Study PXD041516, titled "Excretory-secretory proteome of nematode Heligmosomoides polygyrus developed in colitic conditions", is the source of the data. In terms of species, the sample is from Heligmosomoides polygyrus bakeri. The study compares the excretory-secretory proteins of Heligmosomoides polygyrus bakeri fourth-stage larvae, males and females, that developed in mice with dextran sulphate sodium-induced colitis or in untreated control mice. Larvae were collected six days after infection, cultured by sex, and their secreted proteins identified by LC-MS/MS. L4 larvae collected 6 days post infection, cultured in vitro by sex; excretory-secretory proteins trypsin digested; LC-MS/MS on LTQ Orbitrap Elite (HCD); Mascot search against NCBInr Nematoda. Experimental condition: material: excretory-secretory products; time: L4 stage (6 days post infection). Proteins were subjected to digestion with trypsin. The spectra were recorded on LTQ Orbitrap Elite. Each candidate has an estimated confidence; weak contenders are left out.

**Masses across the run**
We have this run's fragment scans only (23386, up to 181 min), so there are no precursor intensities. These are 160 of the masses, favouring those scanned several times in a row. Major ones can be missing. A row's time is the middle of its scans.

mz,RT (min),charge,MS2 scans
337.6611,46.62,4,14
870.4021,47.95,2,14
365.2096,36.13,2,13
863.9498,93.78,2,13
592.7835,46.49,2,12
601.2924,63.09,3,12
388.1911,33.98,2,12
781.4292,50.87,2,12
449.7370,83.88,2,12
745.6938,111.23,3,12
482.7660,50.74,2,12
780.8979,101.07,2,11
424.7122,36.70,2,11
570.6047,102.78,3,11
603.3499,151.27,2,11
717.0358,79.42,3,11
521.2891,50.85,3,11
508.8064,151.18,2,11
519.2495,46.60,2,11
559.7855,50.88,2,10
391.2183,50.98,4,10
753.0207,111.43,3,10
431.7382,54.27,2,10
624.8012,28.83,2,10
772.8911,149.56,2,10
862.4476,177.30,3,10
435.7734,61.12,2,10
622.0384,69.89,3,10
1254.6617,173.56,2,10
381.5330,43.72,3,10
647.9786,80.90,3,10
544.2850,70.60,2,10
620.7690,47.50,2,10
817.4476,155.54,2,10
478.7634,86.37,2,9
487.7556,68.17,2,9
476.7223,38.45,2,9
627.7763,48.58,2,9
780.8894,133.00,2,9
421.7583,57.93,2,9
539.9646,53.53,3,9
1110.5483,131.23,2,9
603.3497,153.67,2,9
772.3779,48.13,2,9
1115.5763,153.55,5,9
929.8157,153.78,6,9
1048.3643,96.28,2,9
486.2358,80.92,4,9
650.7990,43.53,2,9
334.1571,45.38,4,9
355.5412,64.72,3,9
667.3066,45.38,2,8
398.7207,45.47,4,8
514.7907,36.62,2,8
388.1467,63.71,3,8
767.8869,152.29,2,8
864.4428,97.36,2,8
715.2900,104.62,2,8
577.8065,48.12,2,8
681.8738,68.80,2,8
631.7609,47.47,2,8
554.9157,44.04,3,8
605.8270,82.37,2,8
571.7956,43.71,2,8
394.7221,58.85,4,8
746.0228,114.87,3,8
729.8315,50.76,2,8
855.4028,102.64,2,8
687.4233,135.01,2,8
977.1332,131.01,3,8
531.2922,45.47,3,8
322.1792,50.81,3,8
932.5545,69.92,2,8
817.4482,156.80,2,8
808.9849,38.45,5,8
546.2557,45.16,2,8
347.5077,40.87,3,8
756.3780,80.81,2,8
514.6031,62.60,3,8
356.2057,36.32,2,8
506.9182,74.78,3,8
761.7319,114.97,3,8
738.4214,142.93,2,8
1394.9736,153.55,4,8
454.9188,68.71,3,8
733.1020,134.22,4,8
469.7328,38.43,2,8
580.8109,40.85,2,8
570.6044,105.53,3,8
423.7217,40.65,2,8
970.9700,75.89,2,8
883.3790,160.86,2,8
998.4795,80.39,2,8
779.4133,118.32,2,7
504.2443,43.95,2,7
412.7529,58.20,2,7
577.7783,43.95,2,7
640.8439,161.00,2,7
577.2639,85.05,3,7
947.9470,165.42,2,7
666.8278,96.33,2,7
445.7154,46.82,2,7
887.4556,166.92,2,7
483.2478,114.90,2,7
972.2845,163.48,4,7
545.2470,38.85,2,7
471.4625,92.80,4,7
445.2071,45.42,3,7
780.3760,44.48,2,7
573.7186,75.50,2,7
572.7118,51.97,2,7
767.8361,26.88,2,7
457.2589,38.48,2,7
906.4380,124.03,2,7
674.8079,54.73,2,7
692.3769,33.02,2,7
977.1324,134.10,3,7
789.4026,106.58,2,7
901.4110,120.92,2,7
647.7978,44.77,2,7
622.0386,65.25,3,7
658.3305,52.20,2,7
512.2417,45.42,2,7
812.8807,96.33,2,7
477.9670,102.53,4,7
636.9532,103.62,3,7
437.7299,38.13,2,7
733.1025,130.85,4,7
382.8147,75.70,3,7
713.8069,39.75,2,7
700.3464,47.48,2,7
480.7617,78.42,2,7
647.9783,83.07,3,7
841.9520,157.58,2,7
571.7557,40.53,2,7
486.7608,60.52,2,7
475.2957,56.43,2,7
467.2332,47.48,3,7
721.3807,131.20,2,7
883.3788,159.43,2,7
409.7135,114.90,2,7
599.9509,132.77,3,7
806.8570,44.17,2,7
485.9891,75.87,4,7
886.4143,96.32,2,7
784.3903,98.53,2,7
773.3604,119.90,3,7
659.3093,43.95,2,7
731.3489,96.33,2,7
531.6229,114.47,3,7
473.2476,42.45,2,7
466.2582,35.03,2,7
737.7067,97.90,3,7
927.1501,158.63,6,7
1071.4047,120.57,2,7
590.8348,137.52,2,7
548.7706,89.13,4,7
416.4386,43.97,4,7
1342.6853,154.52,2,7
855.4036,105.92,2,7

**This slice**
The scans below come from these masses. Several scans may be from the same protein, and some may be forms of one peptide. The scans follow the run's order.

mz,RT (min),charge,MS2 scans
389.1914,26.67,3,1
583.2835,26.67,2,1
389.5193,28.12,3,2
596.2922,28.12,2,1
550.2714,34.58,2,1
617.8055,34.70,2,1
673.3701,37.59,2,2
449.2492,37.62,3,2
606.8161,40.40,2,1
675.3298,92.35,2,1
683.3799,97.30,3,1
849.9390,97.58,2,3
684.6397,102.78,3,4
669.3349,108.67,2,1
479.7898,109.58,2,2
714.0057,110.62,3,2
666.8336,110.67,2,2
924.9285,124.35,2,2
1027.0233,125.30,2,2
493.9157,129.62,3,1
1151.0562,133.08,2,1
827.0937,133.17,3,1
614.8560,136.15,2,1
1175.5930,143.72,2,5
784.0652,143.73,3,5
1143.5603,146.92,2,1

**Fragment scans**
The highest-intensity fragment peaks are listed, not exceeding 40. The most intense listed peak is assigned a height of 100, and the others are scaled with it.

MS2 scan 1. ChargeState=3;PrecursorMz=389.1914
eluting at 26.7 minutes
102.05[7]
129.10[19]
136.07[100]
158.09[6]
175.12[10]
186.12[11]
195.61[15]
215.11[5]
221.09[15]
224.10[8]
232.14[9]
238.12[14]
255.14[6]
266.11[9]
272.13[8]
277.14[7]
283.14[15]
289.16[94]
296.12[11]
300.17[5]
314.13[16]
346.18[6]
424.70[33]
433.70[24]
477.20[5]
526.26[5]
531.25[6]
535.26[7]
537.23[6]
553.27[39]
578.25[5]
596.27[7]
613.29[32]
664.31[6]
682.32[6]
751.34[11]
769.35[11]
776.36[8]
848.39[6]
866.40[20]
Ion assignments: y1 (175.12) | y2 (232.14) | y3 (289.16) | y4^2+ (195.61) | y5 (553.27) | y5^2+ (277.14) | y6 (682.32) | y7 (769.35) | y8 (866.40) | y8^2+ (433.70) | y10^2+ (526.26) | b3 (300.17) | b6 (613.29) | b7 (776.36) | y1-NH3 (158.09) | y2-NH3 (215.11) | y3-NH3 (272.13) | y5-H2O (535.26) | y6-H2O (664.31) | y7-H2O (751.34) | y8-H2O (848.39) | y8-H2O^2+ (424.70) | b3-NH3 (283.14) | b6-NH3 (596.27) | internal PSE-H2O (296.12) | internal PSE (314.13) | internal PSEY (477.20) | immonium E (102.05) | immonium Y (136.07)
Candidates:
1) NGKPSEYTGGR: 99%

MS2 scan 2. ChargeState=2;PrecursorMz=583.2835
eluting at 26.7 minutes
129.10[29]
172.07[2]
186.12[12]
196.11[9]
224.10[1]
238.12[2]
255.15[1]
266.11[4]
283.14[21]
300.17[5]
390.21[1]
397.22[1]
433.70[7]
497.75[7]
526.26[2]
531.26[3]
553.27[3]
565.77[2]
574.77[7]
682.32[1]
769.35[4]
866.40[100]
Same neutral mass as scan 1, in a different charge state and at about the same time. Shared peaks include that scan's b3, y5, y6, y7, y8, y8^2+ and y10^2+.
Ion assignments: y4 (390.21) | y5 (553.27) | y6 (682.32) | y7 (769.35) | y8 (866.40) | y8^2+ (433.70) | y9^2+ (497.75) | y10^2+ (526.26) | b2 (172.07) | b3 (300.17) | b4 (397.22) | b3-NH3 (283.14) | precursor-NH3^2+ (574.77) | internal GK (186.12)
Candidates:
1) NGKPSEYTGGR: 99%

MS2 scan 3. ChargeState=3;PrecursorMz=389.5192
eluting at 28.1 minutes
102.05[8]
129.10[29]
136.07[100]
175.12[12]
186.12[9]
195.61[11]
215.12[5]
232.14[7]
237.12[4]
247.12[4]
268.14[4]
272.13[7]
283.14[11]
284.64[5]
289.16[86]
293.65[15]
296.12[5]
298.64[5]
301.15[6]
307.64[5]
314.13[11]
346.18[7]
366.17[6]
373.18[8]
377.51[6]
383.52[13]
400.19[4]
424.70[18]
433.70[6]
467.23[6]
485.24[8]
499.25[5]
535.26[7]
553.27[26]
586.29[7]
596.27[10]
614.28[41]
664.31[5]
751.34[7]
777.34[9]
Compared with scan 2, this peptide measures about 0.98 Da heavier. The peaks in common include scan 2's y5 and y8^2+. Shifted by that mass: scan 2's b3 to 301.15.
Ion assignments: y1 (175.12) | y2 (232.14) | y3 (289.16) | y4^2+ (195.61) | y5 (553.27) | y8^2+ (433.70) | b3 (301.15) | b5 (485.24) | b6 (614.28) | b6^2+ (307.64) | b7 (777.34) | y2-NH3 (215.12) | y3-NH3 (272.13) | y4-NH3 (373.18) | y5-H2O (535.26) | y5-H2O^2+ (268.14) | y6-H2O (664.31) | y7-H2O (751.34) | y8-H2O^2+ (424.70) | b3-H2O (283.14) | b5-H2O (467.23) | b6-H2O (596.27) | b6-H2O^2+ (298.64) | precursor-H2O^3+ (383.52) | internal PSE-H2O (296.12) | internal PSE (314.13) | immonium E (102.05) | immonium Y (136.07)
Candidates:
1) N(deam)GKPSEYTGGR: 99%

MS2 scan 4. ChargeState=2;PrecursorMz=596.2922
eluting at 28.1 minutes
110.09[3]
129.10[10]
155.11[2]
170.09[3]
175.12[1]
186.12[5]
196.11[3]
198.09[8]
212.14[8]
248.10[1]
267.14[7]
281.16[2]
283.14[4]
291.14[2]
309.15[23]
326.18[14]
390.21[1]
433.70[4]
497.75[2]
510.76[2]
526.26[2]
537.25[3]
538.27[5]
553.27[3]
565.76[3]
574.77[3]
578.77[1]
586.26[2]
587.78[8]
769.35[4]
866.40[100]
Against scan 2, the neutral mass is about 26.02 Da heavier. Shared peaks include scan 2's y4, y5, y7, y8, y8^2+, y9^2+ and y10^2+. Moved by the same mass: that scan's b2 to 198.09, b3 to 326.18.
Ion assignments: y1 (175.12) | y4 (390.21) | y5 (553.27) | y7 (769.35) | y8 (866.40) | y8^2+ (433.70) | y9^2+ (497.75) | y10^2+ (526.26) | b2 (198.09) | b3 (326.18) | b3-NH3 (309.15) | a2 (170.09) | precursor-NH3^2+ (587.78)
Candidates:
1) (+26)-NGKPSEYTGGR: 85%

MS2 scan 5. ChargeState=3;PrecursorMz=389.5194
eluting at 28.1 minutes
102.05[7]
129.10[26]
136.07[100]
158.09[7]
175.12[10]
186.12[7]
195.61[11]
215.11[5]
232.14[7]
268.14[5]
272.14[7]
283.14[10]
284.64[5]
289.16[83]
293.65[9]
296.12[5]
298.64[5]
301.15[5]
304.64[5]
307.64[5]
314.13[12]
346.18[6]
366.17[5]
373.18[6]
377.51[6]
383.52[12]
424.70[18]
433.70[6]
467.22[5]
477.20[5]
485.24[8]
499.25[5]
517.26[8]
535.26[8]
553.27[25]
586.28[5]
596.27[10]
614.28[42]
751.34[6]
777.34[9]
Same precursor as scan 3 and at about the same time. The peaks in common include scan 3's b6^2+, b7, y1, y2, y3, y4^2+, y5 and y8^2+.
Ion assignments: y1 (175.12) | y2 (232.14) | y3 (289.16) | y4^2+ (195.61) | y5 (553.27) | y8^2+ (433.70) | b3 (301.15) | b5 (485.24) | b6 (614.28) | b6^2+ (307.64) | b7 (777.34) | y1-NH3 (158.09) | y2-NH3 (215.11) | y3-NH3 (272.14) | y4-NH3 (373.18) | y5-H2O (535.26) | y5-H2O^2+ (268.14) | y7-H2O (751.34) | y8-H2O^2+ (424.70) | y10-H2O^2+ (517.26) | b3-H2O (283.14) | b5-H2O (467.22) | b6-H2O (596.27) | b6-H2O^2+ (298.64) | a6 (586.28) | precursor-H2O^3+ (383.52) | internal PSE-H2O (296.12) | internal PSE (314.13) | immonium E (102.05) | immonium Y (136.07)
Candidates:
1) N(deam)GKPSEYTGGR: 99%

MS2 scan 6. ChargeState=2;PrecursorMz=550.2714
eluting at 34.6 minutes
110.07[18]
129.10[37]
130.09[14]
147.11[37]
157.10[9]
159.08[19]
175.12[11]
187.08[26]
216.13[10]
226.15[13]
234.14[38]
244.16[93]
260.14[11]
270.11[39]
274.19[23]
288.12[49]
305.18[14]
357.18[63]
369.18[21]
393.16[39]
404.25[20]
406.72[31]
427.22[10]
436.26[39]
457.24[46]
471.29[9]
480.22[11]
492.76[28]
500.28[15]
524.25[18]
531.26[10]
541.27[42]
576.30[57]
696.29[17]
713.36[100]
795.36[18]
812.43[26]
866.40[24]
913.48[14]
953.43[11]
Ion assignments: y1 (147.11) | y2 (234.14) | y4 (404.25) | y6 (576.30) | y7 (713.36) | y7^2+ (357.18) | y8 (812.43) | y8^2+ (406.72) | y9 (913.48) | y9^2+ (457.24) | y10^2+ (492.76) | b3 (288.12) | b5 (524.25) | b7 (696.29) | b8 (795.36) | b9 (866.40) | b10 (953.43) | y1-NH3 (130.09) | y2-H2O (216.13) | b3-H2O (270.11) | b4-H2O (369.18) | a2 (159.08) | precursor-H2O^2+ (541.27) | immonium H (110.07)
Candidates:
1) DATVHGDVASK: 99%

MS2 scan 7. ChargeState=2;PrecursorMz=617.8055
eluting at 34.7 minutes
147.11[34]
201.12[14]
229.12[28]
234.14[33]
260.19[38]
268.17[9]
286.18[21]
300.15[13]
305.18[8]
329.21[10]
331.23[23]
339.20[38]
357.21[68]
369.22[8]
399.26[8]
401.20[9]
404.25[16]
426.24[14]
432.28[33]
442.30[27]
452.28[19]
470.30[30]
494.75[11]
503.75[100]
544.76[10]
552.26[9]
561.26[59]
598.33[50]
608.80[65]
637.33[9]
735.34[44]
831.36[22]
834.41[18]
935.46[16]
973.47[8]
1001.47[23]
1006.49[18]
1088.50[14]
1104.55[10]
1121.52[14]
Against scan 6, this peptide measures about 135.07 Da heavier. The peaks in common include scan 6's y1, y2 and y4. Shifted by that mass: that scan's b7 to 831.36 (b8 here), b9 to 1001.47 (b10 here), b10 to 1088.50 (b11 here).
Ion assignments: y1 (147.11) | y2 (234.14) | y3 (305.18) | y4 (404.25) | y7 (735.34) | y8 (834.41) | y9 (935.46) | y10 (1006.49) | y10^2+ (503.75) | y11 (1121.52) | y11^2+ (561.26) | b2 (229.12) | b3 (300.15) | b4 (401.20) | b6 (637.33) | b8 (831.36) | b10 (1001.47) | b11 (1088.50) | b11^2+ (544.76) | y10-H2O^2+ (494.75) | y11-H2O^2+ (552.26) | a2 (201.12) | a10 (973.47) | precursor-H2O^2+ (608.80)
Candidates:
1) LDATVHGDVASK, carrying a sodium ion in place of a proton (+21.982 Da) at an undetermined site: 90%

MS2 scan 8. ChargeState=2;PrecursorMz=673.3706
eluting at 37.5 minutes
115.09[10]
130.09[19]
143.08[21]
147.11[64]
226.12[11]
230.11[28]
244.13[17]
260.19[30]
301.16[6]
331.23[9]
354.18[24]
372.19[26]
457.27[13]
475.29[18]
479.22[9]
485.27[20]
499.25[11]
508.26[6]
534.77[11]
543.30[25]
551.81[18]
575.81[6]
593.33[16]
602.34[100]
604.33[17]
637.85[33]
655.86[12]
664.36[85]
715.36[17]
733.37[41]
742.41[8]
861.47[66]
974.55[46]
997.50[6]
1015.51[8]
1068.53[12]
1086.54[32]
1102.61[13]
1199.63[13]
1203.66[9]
Ion assignments: y1 (147.11) | y2 (260.19) | y3 (331.23) | y5 (475.29) | y6 (604.33) | y7 (733.37) | y8 (861.47) | y9 (974.55) | y10 (1102.61) | y10^2+ (551.81) | y11 (1203.66) | y11^2+ (602.34) | y12^2+ (637.85) | b2 (143.08) | b3 (244.13) | b4 (372.19) | b5 (485.27) | b7 (742.41) | b10 (1015.51) | b10^2+ (508.26) | b11 (1086.54) | b12 (1199.63) | y1-NH3 (130.09) | y5-H2O (457.27) | y7-H2O (715.36) | y10-NH3^2+ (543.30) | y11-H2O^2+ (593.33) | b3-H2O (226.12) | b4-H2O (354.18) | b10-H2O (997.50) | b10-H2O^2+ (499.25) | b11-H2O (1068.53) | b11-H2O^2+ (534.77) | a2 (115.09) | precursor-H2O^2+ (664.36) | internal TQ (230.11)
Candidates:
1) AATQLKEEGSAIK: 99%

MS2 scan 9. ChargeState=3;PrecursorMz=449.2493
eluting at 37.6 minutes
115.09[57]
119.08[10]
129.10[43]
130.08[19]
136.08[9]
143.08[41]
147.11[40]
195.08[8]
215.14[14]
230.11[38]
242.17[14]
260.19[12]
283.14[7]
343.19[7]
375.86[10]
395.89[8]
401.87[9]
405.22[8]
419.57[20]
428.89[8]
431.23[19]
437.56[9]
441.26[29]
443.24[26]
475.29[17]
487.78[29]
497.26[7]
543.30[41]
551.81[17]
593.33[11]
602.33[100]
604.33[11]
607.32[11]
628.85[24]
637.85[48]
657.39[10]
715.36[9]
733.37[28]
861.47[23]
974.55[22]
The same neutral mass as scan 8, in a different charge state and at about the same time. Shared peaks include that scan's y5, y6, y7, y8, y9, y10^2+, y11^2+ and y12^2+.
Ion assignments: y1 (147.11) | y2 (260.19) | y5 (475.29) | y6 (604.33) | y7 (733.37) | y8 (861.47) | y9 (974.55) | y9^2+ (487.78) | y10^2+ (551.81) | y11^2+ (602.33) | y12^2+ (637.85) | b2 (143.08) | y7-H2O (715.36) | y10-NH3^2+ (543.30) | y11-H2O^2+ (593.33) | y12-H2O^2+ (628.85) | a2 (115.09) | internal TQ (230.11)
Candidates:
1) AATQLKEEGSAIK: 99%

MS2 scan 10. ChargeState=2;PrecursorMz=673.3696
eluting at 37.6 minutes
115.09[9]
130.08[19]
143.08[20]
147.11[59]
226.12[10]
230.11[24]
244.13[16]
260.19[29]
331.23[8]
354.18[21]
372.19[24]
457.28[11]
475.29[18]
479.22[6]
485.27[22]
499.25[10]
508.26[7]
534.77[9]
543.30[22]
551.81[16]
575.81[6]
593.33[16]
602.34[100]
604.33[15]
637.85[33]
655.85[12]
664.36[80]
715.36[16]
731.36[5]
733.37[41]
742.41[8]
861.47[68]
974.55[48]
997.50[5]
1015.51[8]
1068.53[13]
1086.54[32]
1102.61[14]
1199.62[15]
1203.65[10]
Same neutral mass as scan 9, in a different charge state and at about the same time. Shared peaks include that scan's y5, y6, y7, y8, y9, y10^2+, y11^2+ and y12^2+.
Ion assignments: y1 (147.11) | y2 (260.19) | y3 (331.23) | y5 (475.29) | y6 (604.33) | y7 (733.37) | y8 (861.47) | y9 (974.55) | y10 (1102.61) | y10^2+ (551.81) | y11 (1203.65) | y11^2+ (602.34) | y12^2+ (637.85) | b2 (143.08) | b3 (244.13) | b4 (372.19) | b5 (485.27) | b7 (742.41) | b10 (1015.51) | b10^2+ (508.26) | b11 (1086.54) | b12 (1199.62) | y1-NH3 (130.08) | y5-H2O (457.28) | y7-H2O (715.36) | y10-NH3^2+ (543.30) | y11-H2O^2+ (593.33) | b3-H2O (226.12) | b4-H2O (354.18) | b10-H2O (997.50) | b10-H2O^2+ (499.25) | b11-H2O (1068.53) | b11-H2O^2+ (534.77) | a2 (115.09) | precursor-H2O^2+ (664.36) | internal TQ (230.11)
Candidates:
1) AATQLKEEGSAIK: 99%

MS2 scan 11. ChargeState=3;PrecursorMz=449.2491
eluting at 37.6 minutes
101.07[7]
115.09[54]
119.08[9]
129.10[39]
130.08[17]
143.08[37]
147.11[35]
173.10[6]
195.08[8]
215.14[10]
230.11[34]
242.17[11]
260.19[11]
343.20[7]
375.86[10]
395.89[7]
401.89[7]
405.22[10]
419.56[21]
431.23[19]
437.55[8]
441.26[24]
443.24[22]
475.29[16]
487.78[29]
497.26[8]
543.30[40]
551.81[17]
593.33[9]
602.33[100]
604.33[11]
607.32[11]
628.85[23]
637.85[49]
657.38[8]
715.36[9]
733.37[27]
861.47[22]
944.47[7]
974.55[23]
The same precursor as scan 9 and at about the same time. Recurring here: scan 9's y6, y7, y8, y9, y9^2+, y10^2+, y11^2+ and y12^2+.
Ion assignments: y1 (147.11) | y5 (475.29) | y6 (604.33) | y7 (733.37) | y8 (861.47) | y9 (974.55) | y9^2+ (487.78) | y10^2+ (551.81) | y11^2+ (602.33) | y11^3+ (401.89) | y12^2+ (637.85) | b2 (143.08) | y7-H2O (715.36) | y10-NH3^2+ (543.30) | y11-H2O^2+ (593.33) | y12-H2O^2+ (628.85) | a2 (115.09) | internal TQ (230.11) | internal TQL (343.20) | immonium Q (101.07)
Candidates:
1) AATQLKEEGSAIK: 99%

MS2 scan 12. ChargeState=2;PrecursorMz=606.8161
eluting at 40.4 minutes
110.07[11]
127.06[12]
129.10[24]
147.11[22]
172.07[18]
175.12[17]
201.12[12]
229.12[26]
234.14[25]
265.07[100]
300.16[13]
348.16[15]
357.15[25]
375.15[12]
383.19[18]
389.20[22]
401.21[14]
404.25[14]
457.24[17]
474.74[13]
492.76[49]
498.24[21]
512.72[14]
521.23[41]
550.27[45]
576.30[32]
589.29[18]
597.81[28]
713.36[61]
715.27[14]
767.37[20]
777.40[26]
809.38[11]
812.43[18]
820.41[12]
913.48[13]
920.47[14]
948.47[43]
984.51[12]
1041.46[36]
Against scan 7, the neutral mass is about 21.98 Da lighter. The peaks in common include that scan's b2, b3, b4, y1, y2 and y4. Moved by the same mass: scan 7's b8 to 809.38, y7 to 713.36, y8 to 812.43, y9 to 913.48, y10 to 984.51.
Ion assignments: y1 (147.11) | y2 (234.14) | y4 (404.25) | y6 (576.30) | y7 (713.36) | y8 (812.43) | y9 (913.48) | y9^2+ (457.24) | y10 (984.51) | y10^2+ (492.76) | y11^2+ (550.27) | b2 (229.12) | b3 (300.16) | b4 (401.21) | b8 (809.38) | b4-H2O (383.19) | precursor-H2O^2+ (597.81) | immonium H (110.07)
Candidates:
1) LDATVHGDVASK: 99%

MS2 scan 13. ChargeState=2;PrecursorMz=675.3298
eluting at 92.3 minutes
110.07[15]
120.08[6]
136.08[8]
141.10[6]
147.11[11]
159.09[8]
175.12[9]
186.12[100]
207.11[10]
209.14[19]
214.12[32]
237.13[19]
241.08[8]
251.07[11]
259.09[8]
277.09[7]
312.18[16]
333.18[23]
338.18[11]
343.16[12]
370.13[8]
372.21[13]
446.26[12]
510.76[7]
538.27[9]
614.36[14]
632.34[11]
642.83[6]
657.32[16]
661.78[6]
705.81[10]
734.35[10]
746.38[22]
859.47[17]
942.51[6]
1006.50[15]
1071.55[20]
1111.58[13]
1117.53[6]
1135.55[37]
Ion assignments: y1 (147.11) | y3 (333.18) | y4 (446.26) | y5 (632.34) | y6 (746.38) | y7 (859.47) | y8 (1006.50) | y9 (1135.55) | b2 (214.12) | b3 (343.16) | y8-CH4SO (942.51) | y9-CH4SO (1071.55) | y9-H2O (1117.53) | a2 (186.12) | precursor-CH4SO^2+ (642.83) | immonium W (159.09)
Candidates:
1) NVEM(ox)INWLGEK picked at isotope +1: 90%

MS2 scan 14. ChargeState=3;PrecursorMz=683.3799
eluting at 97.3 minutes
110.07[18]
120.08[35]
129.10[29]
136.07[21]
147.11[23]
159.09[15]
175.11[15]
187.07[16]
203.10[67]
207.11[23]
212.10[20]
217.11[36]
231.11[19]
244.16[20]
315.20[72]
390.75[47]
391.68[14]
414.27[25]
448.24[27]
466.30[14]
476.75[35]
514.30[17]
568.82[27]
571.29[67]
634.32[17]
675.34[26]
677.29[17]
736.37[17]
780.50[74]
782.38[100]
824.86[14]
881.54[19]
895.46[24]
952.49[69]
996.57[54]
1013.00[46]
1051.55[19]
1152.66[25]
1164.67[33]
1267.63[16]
Ion assignments: y1 (147.11) | y3 (315.20) | y4 (414.27) | y8 (780.50) | y8^2+ (390.75) | y9 (881.54) | y10 (996.57) | y12 (1152.66) | b7 (782.38) | b8 (895.46) | b8^2+ (448.24) | b9 (952.49) | b9^2+ (476.75) | b10 (1051.55) | b12 (1267.63) | b12^2+ (634.32) | y1-H2O (129.10) | internal GE (187.07) | internal PN (212.10) | internal PIGVV (466.30)
Candidates:
1) RLDGEPNLGVDTPIGVVPAK picked at isotope +1: 99%

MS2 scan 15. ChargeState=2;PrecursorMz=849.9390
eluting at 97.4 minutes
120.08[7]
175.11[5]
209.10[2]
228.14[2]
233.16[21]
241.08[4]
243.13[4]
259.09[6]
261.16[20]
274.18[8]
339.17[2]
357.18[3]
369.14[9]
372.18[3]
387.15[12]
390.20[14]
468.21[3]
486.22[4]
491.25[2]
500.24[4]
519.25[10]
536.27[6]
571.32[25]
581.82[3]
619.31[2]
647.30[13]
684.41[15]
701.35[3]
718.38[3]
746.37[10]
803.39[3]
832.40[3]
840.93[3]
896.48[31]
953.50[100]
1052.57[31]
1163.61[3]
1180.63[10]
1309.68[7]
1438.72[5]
Ion assignments: y5 (571.32) | y6 (684.41) | y8 (896.48) | y9 (953.50) | y10 (1052.57) | y11 (1180.63) | y12 (1309.68) | y13 (1438.72) | b2 (261.16) | b3 (390.20) | b4 (519.25) | b5 (647.30) | b6 (746.37) | b7 (803.39) | y11-NH3 (1163.61) | y11-H2O^2+ (581.82) | a2 (233.16) | a4 (491.25) | a5 (619.31) | a6 (718.38) | precursor-H2O^2+ (840.93) | internal QV (228.14) | internal EE-H2O (241.08) | internal LE (243.13) | internal EE (259.09) | internal EQV-H2O (339.17) | internal EQV (357.18) | internal EEQ-H2O (369.14) | internal LEE (372.18) | internal EEQ (387.15) | internal EEQV (486.22) | internal LEEQ (500.24) | immonium F (120.08)
Candidates:
1) FLEEQVGPDLPAEVR: 99%

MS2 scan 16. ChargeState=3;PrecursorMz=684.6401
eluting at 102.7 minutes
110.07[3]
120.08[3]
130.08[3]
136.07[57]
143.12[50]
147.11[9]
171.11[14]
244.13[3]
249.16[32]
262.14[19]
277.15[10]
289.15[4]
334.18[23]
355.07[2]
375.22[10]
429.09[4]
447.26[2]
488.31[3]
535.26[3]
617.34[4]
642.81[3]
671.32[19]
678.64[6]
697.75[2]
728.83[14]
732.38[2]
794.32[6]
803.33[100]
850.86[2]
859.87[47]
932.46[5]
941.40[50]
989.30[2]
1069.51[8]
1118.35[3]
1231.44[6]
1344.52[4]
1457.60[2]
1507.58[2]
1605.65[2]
Ion assignments: y1 (147.11) | y2 (262.14) | y3 (375.22) | y4 (488.31) | y6 (732.38) | y8 (932.46) | y9 (1069.51) | y9^2+ (535.26) | y11^2+ (642.81) | y12^2+ (671.32) | y13^2+ (728.83) | y14 (1605.65) | y14^2+ (803.33) | y15^2+ (859.87) | y16^2+ (941.40) | b2 (171.11) | b3 (334.18) | b4 (447.26) | y2-H2O (244.13) | y14-H2O^2+ (794.32) | y15-H2O^2+ (850.86) | a2 (143.12) | precursor-H2O^3+ (678.64) | internal IY-CO (249.16) | internal IY (277.15) | immonium H (110.07) | immonium Y (136.07)
Candidates:
1) GIYIC(mmts)DGSQHEADEIIDK: 99%

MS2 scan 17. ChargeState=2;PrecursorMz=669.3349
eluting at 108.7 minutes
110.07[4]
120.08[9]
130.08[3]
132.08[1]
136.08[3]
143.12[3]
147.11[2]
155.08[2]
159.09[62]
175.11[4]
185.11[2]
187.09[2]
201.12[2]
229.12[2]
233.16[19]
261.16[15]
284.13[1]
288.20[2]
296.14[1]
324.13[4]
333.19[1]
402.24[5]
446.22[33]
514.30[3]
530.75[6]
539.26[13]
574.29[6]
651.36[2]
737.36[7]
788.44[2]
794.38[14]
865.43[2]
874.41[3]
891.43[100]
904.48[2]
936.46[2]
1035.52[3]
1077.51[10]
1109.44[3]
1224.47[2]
Ion assignments: y2 (288.20) | y3 (402.24) | y5 (574.29) | y6 (737.36) | y7 (794.38) | y8 (891.43) | y8^2+ (446.22) | y9 (1077.51) | y9^2+ (539.26) | b2 (261.16) | y8-NH3 (874.41) | y9-NH3^2+ (530.75) | a2 (233.16) | internal PG (155.08) | immonium F (120.08) | immonium Y (136.08) | immonium W (159.09)
Candidates:
1) FLWPGYGDNIR: 99%

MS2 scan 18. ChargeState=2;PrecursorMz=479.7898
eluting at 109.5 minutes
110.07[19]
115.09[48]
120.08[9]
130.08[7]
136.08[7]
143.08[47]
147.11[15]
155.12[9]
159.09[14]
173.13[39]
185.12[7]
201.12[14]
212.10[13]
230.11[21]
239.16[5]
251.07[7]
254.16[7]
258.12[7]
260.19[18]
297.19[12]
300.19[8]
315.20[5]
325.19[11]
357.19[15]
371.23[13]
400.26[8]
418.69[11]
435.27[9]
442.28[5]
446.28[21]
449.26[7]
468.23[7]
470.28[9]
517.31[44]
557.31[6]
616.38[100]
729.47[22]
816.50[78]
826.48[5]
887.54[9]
Ion assignments: y1 (147.11) | y2 (260.19) | y3 (446.28) | y4 (517.31) | y5 (616.38) | y6 (729.47) | y7 (816.50) | y8 (887.54) | b2 (143.08) | b3 (230.11) | y8-H2O^2+ (435.27) | b3-H2O (212.10) | b4-H2O (325.19) | a2 (115.09) | internal SI-CO (173.13) | internal SI (201.12) | internal AW (258.12) | internal SIV (300.19) | internal VAW (357.19) | internal ASIV (371.23) | internal IVAW (470.28)
Candidates:
1) AASIVAWLK: 99%

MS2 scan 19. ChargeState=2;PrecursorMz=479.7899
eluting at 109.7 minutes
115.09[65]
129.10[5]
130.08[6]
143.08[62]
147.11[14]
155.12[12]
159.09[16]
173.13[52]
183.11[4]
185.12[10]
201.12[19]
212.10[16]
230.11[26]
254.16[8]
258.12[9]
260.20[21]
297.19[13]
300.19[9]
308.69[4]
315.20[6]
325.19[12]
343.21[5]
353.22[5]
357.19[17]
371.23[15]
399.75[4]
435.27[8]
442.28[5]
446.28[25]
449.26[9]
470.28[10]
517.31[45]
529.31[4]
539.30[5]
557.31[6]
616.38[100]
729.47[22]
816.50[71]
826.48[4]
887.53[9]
The same precursor as scan 18 and at about the same time. Recurring here: scan 18's y1, y2, y3, y4, y5, y6, y7 and y8.
Ion assignments: y1 (147.11) | y2 (260.20) | y3 (446.28) | y4 (517.31) | y5 (616.38) | y5^2+ (308.69) | y6 (729.47) | y7 (816.50) | y8 (887.53) | b2 (143.08) | b3 (230.11) | y1-H2O (129.10) | y7-H2O^2+ (399.75) | y8-H2O^2+ (435.27) | b3-H2O (212.10) | b4-H2O (325.19) | a2 (115.09) | internal SI-CO (173.13) | internal SI-H2O (183.11) | internal SI (201.12) | internal AW (258.12) | internal SIV (300.19) | internal VAW (357.19) | internal ASIV (371.23) | internal IVAW (470.28)
Candidates:
1) AASIVAWLK: 99%

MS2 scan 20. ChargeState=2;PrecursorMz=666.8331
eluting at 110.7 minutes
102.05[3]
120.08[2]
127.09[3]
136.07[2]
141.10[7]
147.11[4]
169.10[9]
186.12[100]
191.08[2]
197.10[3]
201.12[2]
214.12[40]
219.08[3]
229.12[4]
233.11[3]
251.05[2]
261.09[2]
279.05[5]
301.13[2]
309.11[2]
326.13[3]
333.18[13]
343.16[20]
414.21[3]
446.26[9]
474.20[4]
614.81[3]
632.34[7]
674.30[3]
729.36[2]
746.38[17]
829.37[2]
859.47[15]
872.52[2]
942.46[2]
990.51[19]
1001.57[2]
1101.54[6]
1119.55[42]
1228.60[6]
Ion assignments: y1 (147.11) | y3 (333.18) | y4 (446.26) | y5 (632.34) | y6 (746.38) | y7 (859.47) | y8 (990.51) | y9 (1119.55) | b2 (214.12) | b3 (343.16) | b4 (474.20) | y6-NH3 (729.36) | y9-H2O (1101.54) | b3-NH3 (326.13) | a2 (186.12) | internal VE-CO (201.12) | internal VE (229.12) | internal EM (261.09) | internal NW (301.13) | internal INW (414.21) | immonium E (102.05)
Candidates:
1) NVEMINWLGEK: 99%

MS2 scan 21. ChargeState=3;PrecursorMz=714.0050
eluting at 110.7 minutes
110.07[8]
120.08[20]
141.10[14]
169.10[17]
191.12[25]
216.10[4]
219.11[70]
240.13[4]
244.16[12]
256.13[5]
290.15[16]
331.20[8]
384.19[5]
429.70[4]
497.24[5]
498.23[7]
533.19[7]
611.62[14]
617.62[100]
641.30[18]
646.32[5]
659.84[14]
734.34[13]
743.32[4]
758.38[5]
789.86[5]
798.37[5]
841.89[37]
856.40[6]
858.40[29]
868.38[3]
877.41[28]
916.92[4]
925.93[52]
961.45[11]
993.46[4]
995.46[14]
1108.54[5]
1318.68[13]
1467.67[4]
Ion assignments: y2 (244.16) | y3 (331.20) | y5 (646.32) | y7 (858.40) | y7^2+ (429.70) | y8 (995.46) | y8^2+ (498.23) | y9 (1108.54) | y11 (1318.68) | y11^2+ (659.84) | y12 (1467.67) | y12^2+ (734.34) | y13^2+ (798.37) | y14^2+ (841.89) | y15^2+ (877.41) | y16^2+ (925.93) | y16^3+ (617.62) | y17^2+ (961.45) | y17^3+ (641.30) | b2 (219.11) | b3 (290.15) | y13-NH3^2+ (789.86) | y16-H2O^2+ (916.92) | a2 (191.12) | internal AP-CO (141.10) | internal AP (169.10) | internal SQ (216.10) | internal AAP (240.13) | internal PAS (256.13) | internal PASQ (384.19) | immonium H (110.07) | immonium F (120.08)
Candidates:
1) FAAPASQC(mmts)PIIHPDWESPK: 99%

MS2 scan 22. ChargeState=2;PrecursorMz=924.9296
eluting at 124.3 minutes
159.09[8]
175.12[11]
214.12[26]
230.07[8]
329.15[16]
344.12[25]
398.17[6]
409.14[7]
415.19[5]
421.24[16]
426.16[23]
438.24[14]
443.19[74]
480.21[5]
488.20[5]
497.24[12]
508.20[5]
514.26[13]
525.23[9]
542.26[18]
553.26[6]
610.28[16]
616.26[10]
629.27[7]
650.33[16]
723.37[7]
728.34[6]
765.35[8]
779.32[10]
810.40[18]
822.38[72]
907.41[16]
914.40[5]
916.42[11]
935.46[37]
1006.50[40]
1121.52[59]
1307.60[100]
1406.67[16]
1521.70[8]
Ion assignments: y1 (175.12) | y5 (650.33) | y6 (765.35) | y7 (822.38) | y8 (935.46) | y9 (1006.50) | y10 (1121.52) | y11 (1307.60) | y12 (1406.67) | y13 (1521.70) | b2 (214.12) | b4 (443.19) | b5 (542.26) | b6 (728.34) | b8 (914.40) | b4-NH3 (426.16) | b5-NH3 (525.23) | a5 (514.26) | precursor-NH3^2+ (916.42) | internal NDV (329.15) | internal NND (344.12) | immonium W (159.09)
Candidates:
1) VNNDVWDALGDNDFVR: 99%

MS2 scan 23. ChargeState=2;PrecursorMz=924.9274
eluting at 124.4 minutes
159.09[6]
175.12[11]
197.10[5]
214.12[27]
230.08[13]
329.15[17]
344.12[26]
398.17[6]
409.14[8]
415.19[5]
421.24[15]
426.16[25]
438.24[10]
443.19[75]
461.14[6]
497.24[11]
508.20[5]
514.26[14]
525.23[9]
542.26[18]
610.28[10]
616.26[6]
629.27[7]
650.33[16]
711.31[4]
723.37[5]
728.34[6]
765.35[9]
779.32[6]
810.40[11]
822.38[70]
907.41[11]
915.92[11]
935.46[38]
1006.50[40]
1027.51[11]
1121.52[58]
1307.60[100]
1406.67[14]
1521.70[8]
Same precursor as scan 22 and at about the same time. Shared peaks include scan 22's y6, y7, y8, y9, y10, y11, y12 and y13.
Ion assignments: y1 (175.12) | y5 (650.33) | y6 (765.35) | y7 (822.38) | y8 (935.46) | y9 (1006.50) | y10 (1121.52) | y11 (1307.60) | y12 (1406.67) | y13 (1521.70) | b2 (214.12) | b4 (443.19) | b5 (542.26) | b6 (728.34) | b4-NH3 (426.16) | b5-NH3 (525.23) | b6-NH3 (711.31) | a4 (415.19) | a5 (514.26) | precursor-H2O^2+ (915.92) | internal NDV (329.15) | internal NND (344.12) | immonium W (159.09)
Candidates:
1) VNNDVWDALGDNDFVR: 99%

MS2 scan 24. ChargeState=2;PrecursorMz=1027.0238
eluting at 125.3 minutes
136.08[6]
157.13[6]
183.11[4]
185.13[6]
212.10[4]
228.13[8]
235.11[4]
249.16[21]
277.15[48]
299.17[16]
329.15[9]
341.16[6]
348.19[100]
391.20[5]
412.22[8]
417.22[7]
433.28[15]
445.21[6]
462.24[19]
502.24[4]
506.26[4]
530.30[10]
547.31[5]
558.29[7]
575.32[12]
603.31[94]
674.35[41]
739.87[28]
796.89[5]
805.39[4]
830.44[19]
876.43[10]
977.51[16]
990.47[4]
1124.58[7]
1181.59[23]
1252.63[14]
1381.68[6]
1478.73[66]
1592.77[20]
Ion assignments: y5 (506.26) | y6 (603.31) | y7 (674.35) | y9 (830.44) | y10 (977.51) | y11 (1124.58) | y12 (1181.59) | y13 (1252.63) | y14 (1381.68) | y15 (1478.73) | y15^2+ (739.87) | y16 (1592.77) | y16^2+ (796.89) | b2 (277.15) | b3 (348.19) | b5 (575.32) | b5-NH3 (558.29) | a2 (249.16) | internal AI-CO (157.13) | internal AI (185.13) | internal NP (212.10) | internal IN (228.13) | internal YA (235.11) | internal YAIN (462.24) | immonium Y (136.08)
Candidates:
1) LYAINPEAGFFGVAPGTSNK: 98%

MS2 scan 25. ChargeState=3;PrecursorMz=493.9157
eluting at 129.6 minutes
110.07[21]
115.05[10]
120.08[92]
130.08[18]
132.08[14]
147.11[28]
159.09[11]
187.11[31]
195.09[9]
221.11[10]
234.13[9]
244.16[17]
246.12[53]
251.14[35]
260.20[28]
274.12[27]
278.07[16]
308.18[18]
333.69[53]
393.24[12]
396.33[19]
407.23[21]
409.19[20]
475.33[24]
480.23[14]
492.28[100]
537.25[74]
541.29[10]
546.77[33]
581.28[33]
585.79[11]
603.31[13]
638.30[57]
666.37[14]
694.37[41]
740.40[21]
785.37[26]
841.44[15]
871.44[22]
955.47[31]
Ion assignments: y1 (147.11) | y2 (260.20) | y3 (409.19) | y4 (480.23) | y5 (537.25) | y6 (638.30) | y7 (785.37) | y9 (955.47) | y10^2+ (546.77) | y11^2+ (603.31) | b2 (274.12) | b5 (581.28) | b6 (694.37) | b7 (841.44) | a2 (246.12) | a6 (666.37) | immonium H (110.07) | immonium F (120.08)
Candidates:
1) SWLHGIFTGAC(mmts)LK picked at isotope +1: 99%

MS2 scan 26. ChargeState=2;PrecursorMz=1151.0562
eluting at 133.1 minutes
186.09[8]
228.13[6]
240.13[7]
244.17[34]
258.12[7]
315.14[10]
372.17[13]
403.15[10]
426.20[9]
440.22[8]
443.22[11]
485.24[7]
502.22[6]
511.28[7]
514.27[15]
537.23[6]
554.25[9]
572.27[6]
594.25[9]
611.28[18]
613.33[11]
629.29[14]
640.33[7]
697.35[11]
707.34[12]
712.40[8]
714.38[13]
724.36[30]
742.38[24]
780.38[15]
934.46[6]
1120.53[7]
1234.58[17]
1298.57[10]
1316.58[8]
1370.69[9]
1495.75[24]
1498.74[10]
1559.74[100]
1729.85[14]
Ion assignments: y2 (244.17) | y8 (934.46) | y9 (1120.53) | y10 (1234.58) | y13 (1559.74) | y13^2+ (780.38) | y15 (1729.85) | b5 (443.22) | b6 (572.27) | b7 (629.29) | b8 (742.38) | y13-CH4SO (1495.75) | b3-H2O (240.13) | b5-NH3 (426.20) | b6-H2O (554.25) | b7-H2O (611.28) | b8-H2O (724.36) | a8 (714.38) | internal NA (186.09) | internal IN (228.13)
Candidates:
1) GSINAEGLPDINWDELM(ox)SVPK: 90%

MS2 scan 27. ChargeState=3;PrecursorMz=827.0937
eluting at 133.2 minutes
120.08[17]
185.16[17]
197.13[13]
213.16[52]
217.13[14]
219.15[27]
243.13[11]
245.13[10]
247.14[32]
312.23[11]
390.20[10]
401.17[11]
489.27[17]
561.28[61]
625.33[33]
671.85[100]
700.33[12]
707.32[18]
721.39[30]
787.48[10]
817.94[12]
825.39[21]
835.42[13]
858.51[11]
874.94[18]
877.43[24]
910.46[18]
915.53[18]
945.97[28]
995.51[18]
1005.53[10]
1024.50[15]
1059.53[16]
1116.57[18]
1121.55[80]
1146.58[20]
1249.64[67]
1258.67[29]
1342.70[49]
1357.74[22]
Ion assignments: y8 (835.42) | y10 (1005.53) | y12 (1249.64) | y12^2+ (625.33) | y17^2+ (874.94) | y18^2+ (910.46) | y19^2+ (945.97) | y20^2+ (995.51) | y22^2+ (1116.57) | b2 (247.14) | b4 (489.27) | a2 (219.15) | internal FLE (390.20) | internal GIDD (401.17) | immonium F (120.08)
Candidates:
1) VFLEVAAGIDDVPFGISSEDAAKK picked at isotope +1: 90%

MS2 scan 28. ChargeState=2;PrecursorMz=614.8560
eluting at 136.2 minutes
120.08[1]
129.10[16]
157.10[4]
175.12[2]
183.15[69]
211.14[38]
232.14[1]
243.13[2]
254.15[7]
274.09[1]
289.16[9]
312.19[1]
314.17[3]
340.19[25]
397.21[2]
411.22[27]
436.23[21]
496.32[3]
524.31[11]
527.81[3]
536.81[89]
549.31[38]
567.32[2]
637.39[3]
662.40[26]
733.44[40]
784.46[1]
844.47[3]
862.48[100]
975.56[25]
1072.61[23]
Ion assignments: y1 (175.12) | y2 (232.14) | y3 (289.16) | y4 (436.23) | y5 (549.31) | y6 (662.40) | y7 (733.44) | y8 (862.48) | y9 (975.56) | y10 (1072.61) | y10^2+ (536.81) | b2 (157.10) | b3 (254.15) | b6 (567.32) | y8-H2O (844.47) | y10-H2O^2+ (527.81) | a2 (129.10) | internal PI-CO (183.15) | internal PI (211.14) | internal IE (243.13) | internal IEA (314.17) | internal PIE (340.19) | internal PIEA (411.22) | internal PIEAI (524.31) | internal PIEAII (637.39) | immonium F (120.08)
Candidates:
1) GVPIEAIIFGGR: 99%

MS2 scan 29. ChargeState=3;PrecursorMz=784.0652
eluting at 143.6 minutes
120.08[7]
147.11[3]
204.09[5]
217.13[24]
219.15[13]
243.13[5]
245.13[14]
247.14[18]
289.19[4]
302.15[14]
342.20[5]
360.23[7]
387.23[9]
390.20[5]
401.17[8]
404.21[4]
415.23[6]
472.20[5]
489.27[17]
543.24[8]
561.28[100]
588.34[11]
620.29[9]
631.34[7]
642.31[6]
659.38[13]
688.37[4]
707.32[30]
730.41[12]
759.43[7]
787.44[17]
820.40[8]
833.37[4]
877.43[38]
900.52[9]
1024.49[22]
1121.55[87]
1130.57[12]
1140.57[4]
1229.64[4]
Ion assignments: y1 (147.11) | y3 (289.19) | y4 (404.21) | y6 (620.29) | y7 (707.32) | y8 (820.40) | y9 (877.43) | y10 (1024.49) | y11 (1121.55) | y11^2+ (561.28) | b2 (247.14) | b3 (360.23) | b4 (489.27) | b5 (588.34) | b6 (659.38) | b7 (730.41) | b8 (787.44) | b9 (900.52) | b11 (1130.57) | b12 (1229.64) | a2 (219.15) | internal LE (243.13) | internal PF (245.13) | internal PFG (302.15) | internal LEV (342.20) | internal FLE (390.20) | internal GIDD (401.17) | internal PFGI (415.23) | immonium F (120.08)
Candidates:
1) VFLEVAAGIDDVPFGISSEDAAK: 99%

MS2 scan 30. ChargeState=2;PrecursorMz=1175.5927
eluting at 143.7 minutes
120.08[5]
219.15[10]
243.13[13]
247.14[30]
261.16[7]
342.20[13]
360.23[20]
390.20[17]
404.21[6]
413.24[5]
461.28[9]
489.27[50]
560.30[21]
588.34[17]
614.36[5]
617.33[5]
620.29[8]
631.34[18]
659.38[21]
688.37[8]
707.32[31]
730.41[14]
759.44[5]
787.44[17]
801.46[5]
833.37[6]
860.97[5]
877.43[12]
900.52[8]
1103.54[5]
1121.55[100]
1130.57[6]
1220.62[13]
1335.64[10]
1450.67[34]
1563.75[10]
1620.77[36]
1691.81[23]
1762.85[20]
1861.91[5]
The same neutral mass as scan 29, at another charge and at about the same time. The peaks in common include that scan's b8, b9, b11, y4, y6, y7, y9 and y11.
Ion assignments: y4 (404.21) | y6 (620.29) | y7 (707.32) | y9 (877.43) | y11 (1121.55) | y12 (1220.62) | y13 (1335.64) | y14 (1450.67) | y15 (1563.75) | y16 (1620.77) | y17 (1691.81) | y18 (1762.85) | y19 (1861.91) | b2 (247.14) | b3 (360.23) | b4 (489.27) | b5 (588.34) | b6 (659.38) | b7 (730.41) | b8 (787.44) | b9 (900.52) | b11 (1130.57) | y11-H2O (1103.54) | a2 (219.15) | a8 (759.44) | internal LE (243.13) | internal FL (261.16) | internal LEV (342.20) | internal FLE (390.20) | internal LEVA (413.24) | immonium F (120.08)
Candidates:
1) VFLEVAAGIDDVPFGISSEDAAK: 99%

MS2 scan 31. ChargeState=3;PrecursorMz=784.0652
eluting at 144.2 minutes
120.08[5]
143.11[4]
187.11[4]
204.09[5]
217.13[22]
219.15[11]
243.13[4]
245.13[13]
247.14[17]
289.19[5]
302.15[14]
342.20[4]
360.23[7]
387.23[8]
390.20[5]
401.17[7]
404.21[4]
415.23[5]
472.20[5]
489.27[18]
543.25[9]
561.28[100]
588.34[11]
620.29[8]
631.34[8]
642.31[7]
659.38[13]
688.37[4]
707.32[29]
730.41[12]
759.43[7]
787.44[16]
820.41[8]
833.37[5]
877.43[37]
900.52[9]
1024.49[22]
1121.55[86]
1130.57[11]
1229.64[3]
The same precursor as scan 29. The peaks in common include that scan's y4, y6, y7, y8, y9, y10, y11 and y11^2+.
Ion assignments: y3 (289.19) | y4 (404.21) | y6 (620.29) | y7 (707.32) | y8 (820.41) | y9 (877.43) | y10 (1024.49) | y11 (1121.55) | y11^2+ (561.28) | b2 (247.14) | b3 (360.23) | b4 (489.27) | b5 (588.34) | b6 (659.38) | b7 (730.41) | b8 (787.44) | b9 (900.52) | b11 (1130.57) | b12 (1229.64) | a2 (219.15) | internal LE (243.13) | internal PF (245.13) | internal PFG (302.15) | internal LEV (342.20) | internal FLE (390.20) | internal GIDD (401.17) | internal PFGI (415.23) | immonium F (120.08)
Candidates:
1) VFLEVAAGIDDVPFGISSEDAAK: 99%

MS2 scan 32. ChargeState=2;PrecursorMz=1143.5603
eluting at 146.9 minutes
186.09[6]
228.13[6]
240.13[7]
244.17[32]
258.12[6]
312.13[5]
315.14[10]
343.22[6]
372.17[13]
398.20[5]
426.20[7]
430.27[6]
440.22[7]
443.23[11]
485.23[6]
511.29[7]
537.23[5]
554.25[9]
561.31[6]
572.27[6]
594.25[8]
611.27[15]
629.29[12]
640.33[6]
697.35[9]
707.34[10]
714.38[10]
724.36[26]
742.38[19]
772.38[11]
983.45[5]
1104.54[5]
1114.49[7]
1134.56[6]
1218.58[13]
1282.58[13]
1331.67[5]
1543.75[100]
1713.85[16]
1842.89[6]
Ion assignments: y2 (244.17) | y4 (430.27) | y5 (561.31) | y9 (1104.54) | y10 (1218.58) | y11 (1331.67) | y13 (1543.75) | y13^2+ (772.38) | y15 (1713.85) | y16 (1842.89) | b5 (443.23) | b6 (572.27) | b7 (629.29) | b8 (742.38) | b3-H2O (240.13) | b5-NH3 (426.20) | b6-H2O (554.25) | b7-H2O (611.27) | b8-H2O (724.36) | a8 (714.38) | precursor-NH3^2+ (1134.56) | internal NA (186.09) | internal IN (228.13) | internal PDIN (440.22)
Candidates:
1) GSINAEGLPDINWDELMSVPK picked at isotope +1: 99%

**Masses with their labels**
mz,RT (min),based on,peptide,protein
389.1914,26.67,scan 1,NGKPSEYTGGR,protein disulfide-isomerase (A0A183FHF8)
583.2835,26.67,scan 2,NGKPSEYTGGR,protein disulfide-isomerase (A0A183FHF8)
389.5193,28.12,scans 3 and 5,N(deam)GKPSEYTGGR,protein disulfide-isomerase (A0A183FHF8)
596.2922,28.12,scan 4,(+26)-NGKPSEYTGGR,protein disulfide-isomerase (A0A183FHF8)
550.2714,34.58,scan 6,DATVHGDVASK,protein disulfide-isomerase (A0A183FHF8)
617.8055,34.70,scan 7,LDATVHGDVASK + a sodium ion in place of a proton (+21.982 Da) (site open),protein disulfide-isomerase (A0A183FHF8)
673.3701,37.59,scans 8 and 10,AATQLKEEGSAIK,protein disulfide-isomerase (A0A183FHF8)
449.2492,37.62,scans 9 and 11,AATQLKEEGSAIK,protein disulfide-isomerase (A0A183FHF8)
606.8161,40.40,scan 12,LDATVHGDVASK,protein disulfide-isomerase (A0A183FHF8)
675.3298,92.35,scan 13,NVEM(ox)INWLGEK picked at isotope +1,Phosphoenolpyruvate carboxykinase [GTP] (A0A183FUW9)
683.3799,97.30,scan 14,RLDGEPNLGVDTPIGVVPAK picked at isotope +1,Phosphoenolpyruvate carboxykinase [GTP] (A0A183FUW9)
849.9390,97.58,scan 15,FLEEQVGPDLPAEVR,Phosphoenolpyruvate carboxykinase [GTP] (A0A183FUW9)
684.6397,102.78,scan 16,GIYIC(mmts)DGSQHEADEIIDK,Phosphoenolpyruvate carboxykinase [GTP] (A0A183FUW9)
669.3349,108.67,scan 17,FLWPGYGDNIR,Phosphoenolpyruvate carboxykinase [GTP] (A0A183FUW9)
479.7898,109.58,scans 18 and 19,AASIVAWLK,protein disulfide-isomerase (A0A183FHF8)
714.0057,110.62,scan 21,FAAPASQC(mmts)PIIHPDWESPK,Phosphoenolpyruvate carboxykinase [GTP] (A0A183FUW9)
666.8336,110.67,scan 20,NVEMINWLGEK,Phosphoenolpyruvate carboxykinase [GTP] (A0A183FUW9)
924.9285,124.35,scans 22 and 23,VNNDVWDALGDNDFVR,Phosphoenolpyruvate carboxykinase [GTP] (A0A183FUW9)
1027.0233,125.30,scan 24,LYAINPEAGFFGVAPGTSNK,Phosphoenolpyruvate carboxykinase [GTP] (A0A183FUW9)
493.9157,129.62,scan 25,SWLHGIFTGAC(mmts)LK picked at isotope +1,Phosphoenolpyruvate carboxykinase [GTP] (A0A183FUW9)
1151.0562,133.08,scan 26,GSINAEGLPDINWDELM(ox)SVPK,Phosphoenolpyruvate carboxykinase [GTP] (A0A183FUW9)
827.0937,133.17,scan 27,VFLEVAAGIDDVPFGISSEDAAKK picked at isotope +1,protein disulfide-isomerase (A0A183FHF8)
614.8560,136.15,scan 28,GVPIEAIIFGGR,Phosphoenolpyruvate carboxykinase [GTP] (A0A183FUW9)
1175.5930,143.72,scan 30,VFLEVAAGIDDVPFGISSEDAAK,protein disulfide-isomerase (A0A183FHF8)
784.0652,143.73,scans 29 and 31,VFLEVAAGIDDVPFGISSEDAAK,protein disulfide-isomerase (A0A183FHF8)
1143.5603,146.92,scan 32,GSINAEGLPDINWDELMSVPK picked at isotope +1,Phosphoenolpyruvate carboxykinase [GTP] (A0A183FUW9)

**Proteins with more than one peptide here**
- Scans 1, 2, 3, 4, 5, 6, 7, 8, 9, 10, 11, 12, 18, 19, 27, 29, 30 and 31: 7 peptides of protein disulfide-isomerase (HPBE_LOCUS6202, A0A183FHF8). These scans cover residues 65-77, 81-92, 106-116, 118-126 and 207-230 of its 533 residues.
- Scans 13, 14, 15, 16, 17, 20, 21, 22, 23, 24, 25, 26, 28 and 32: 11 peptides of Phosphoenolpyruvate carboxykinase [GTP] (A0A183FUW9). These scans cover residues 35-52, 170-185, 317-336, 375-385, 401-431, 444-456, 519-529, 537-577 and 590-604 of its 617 residues.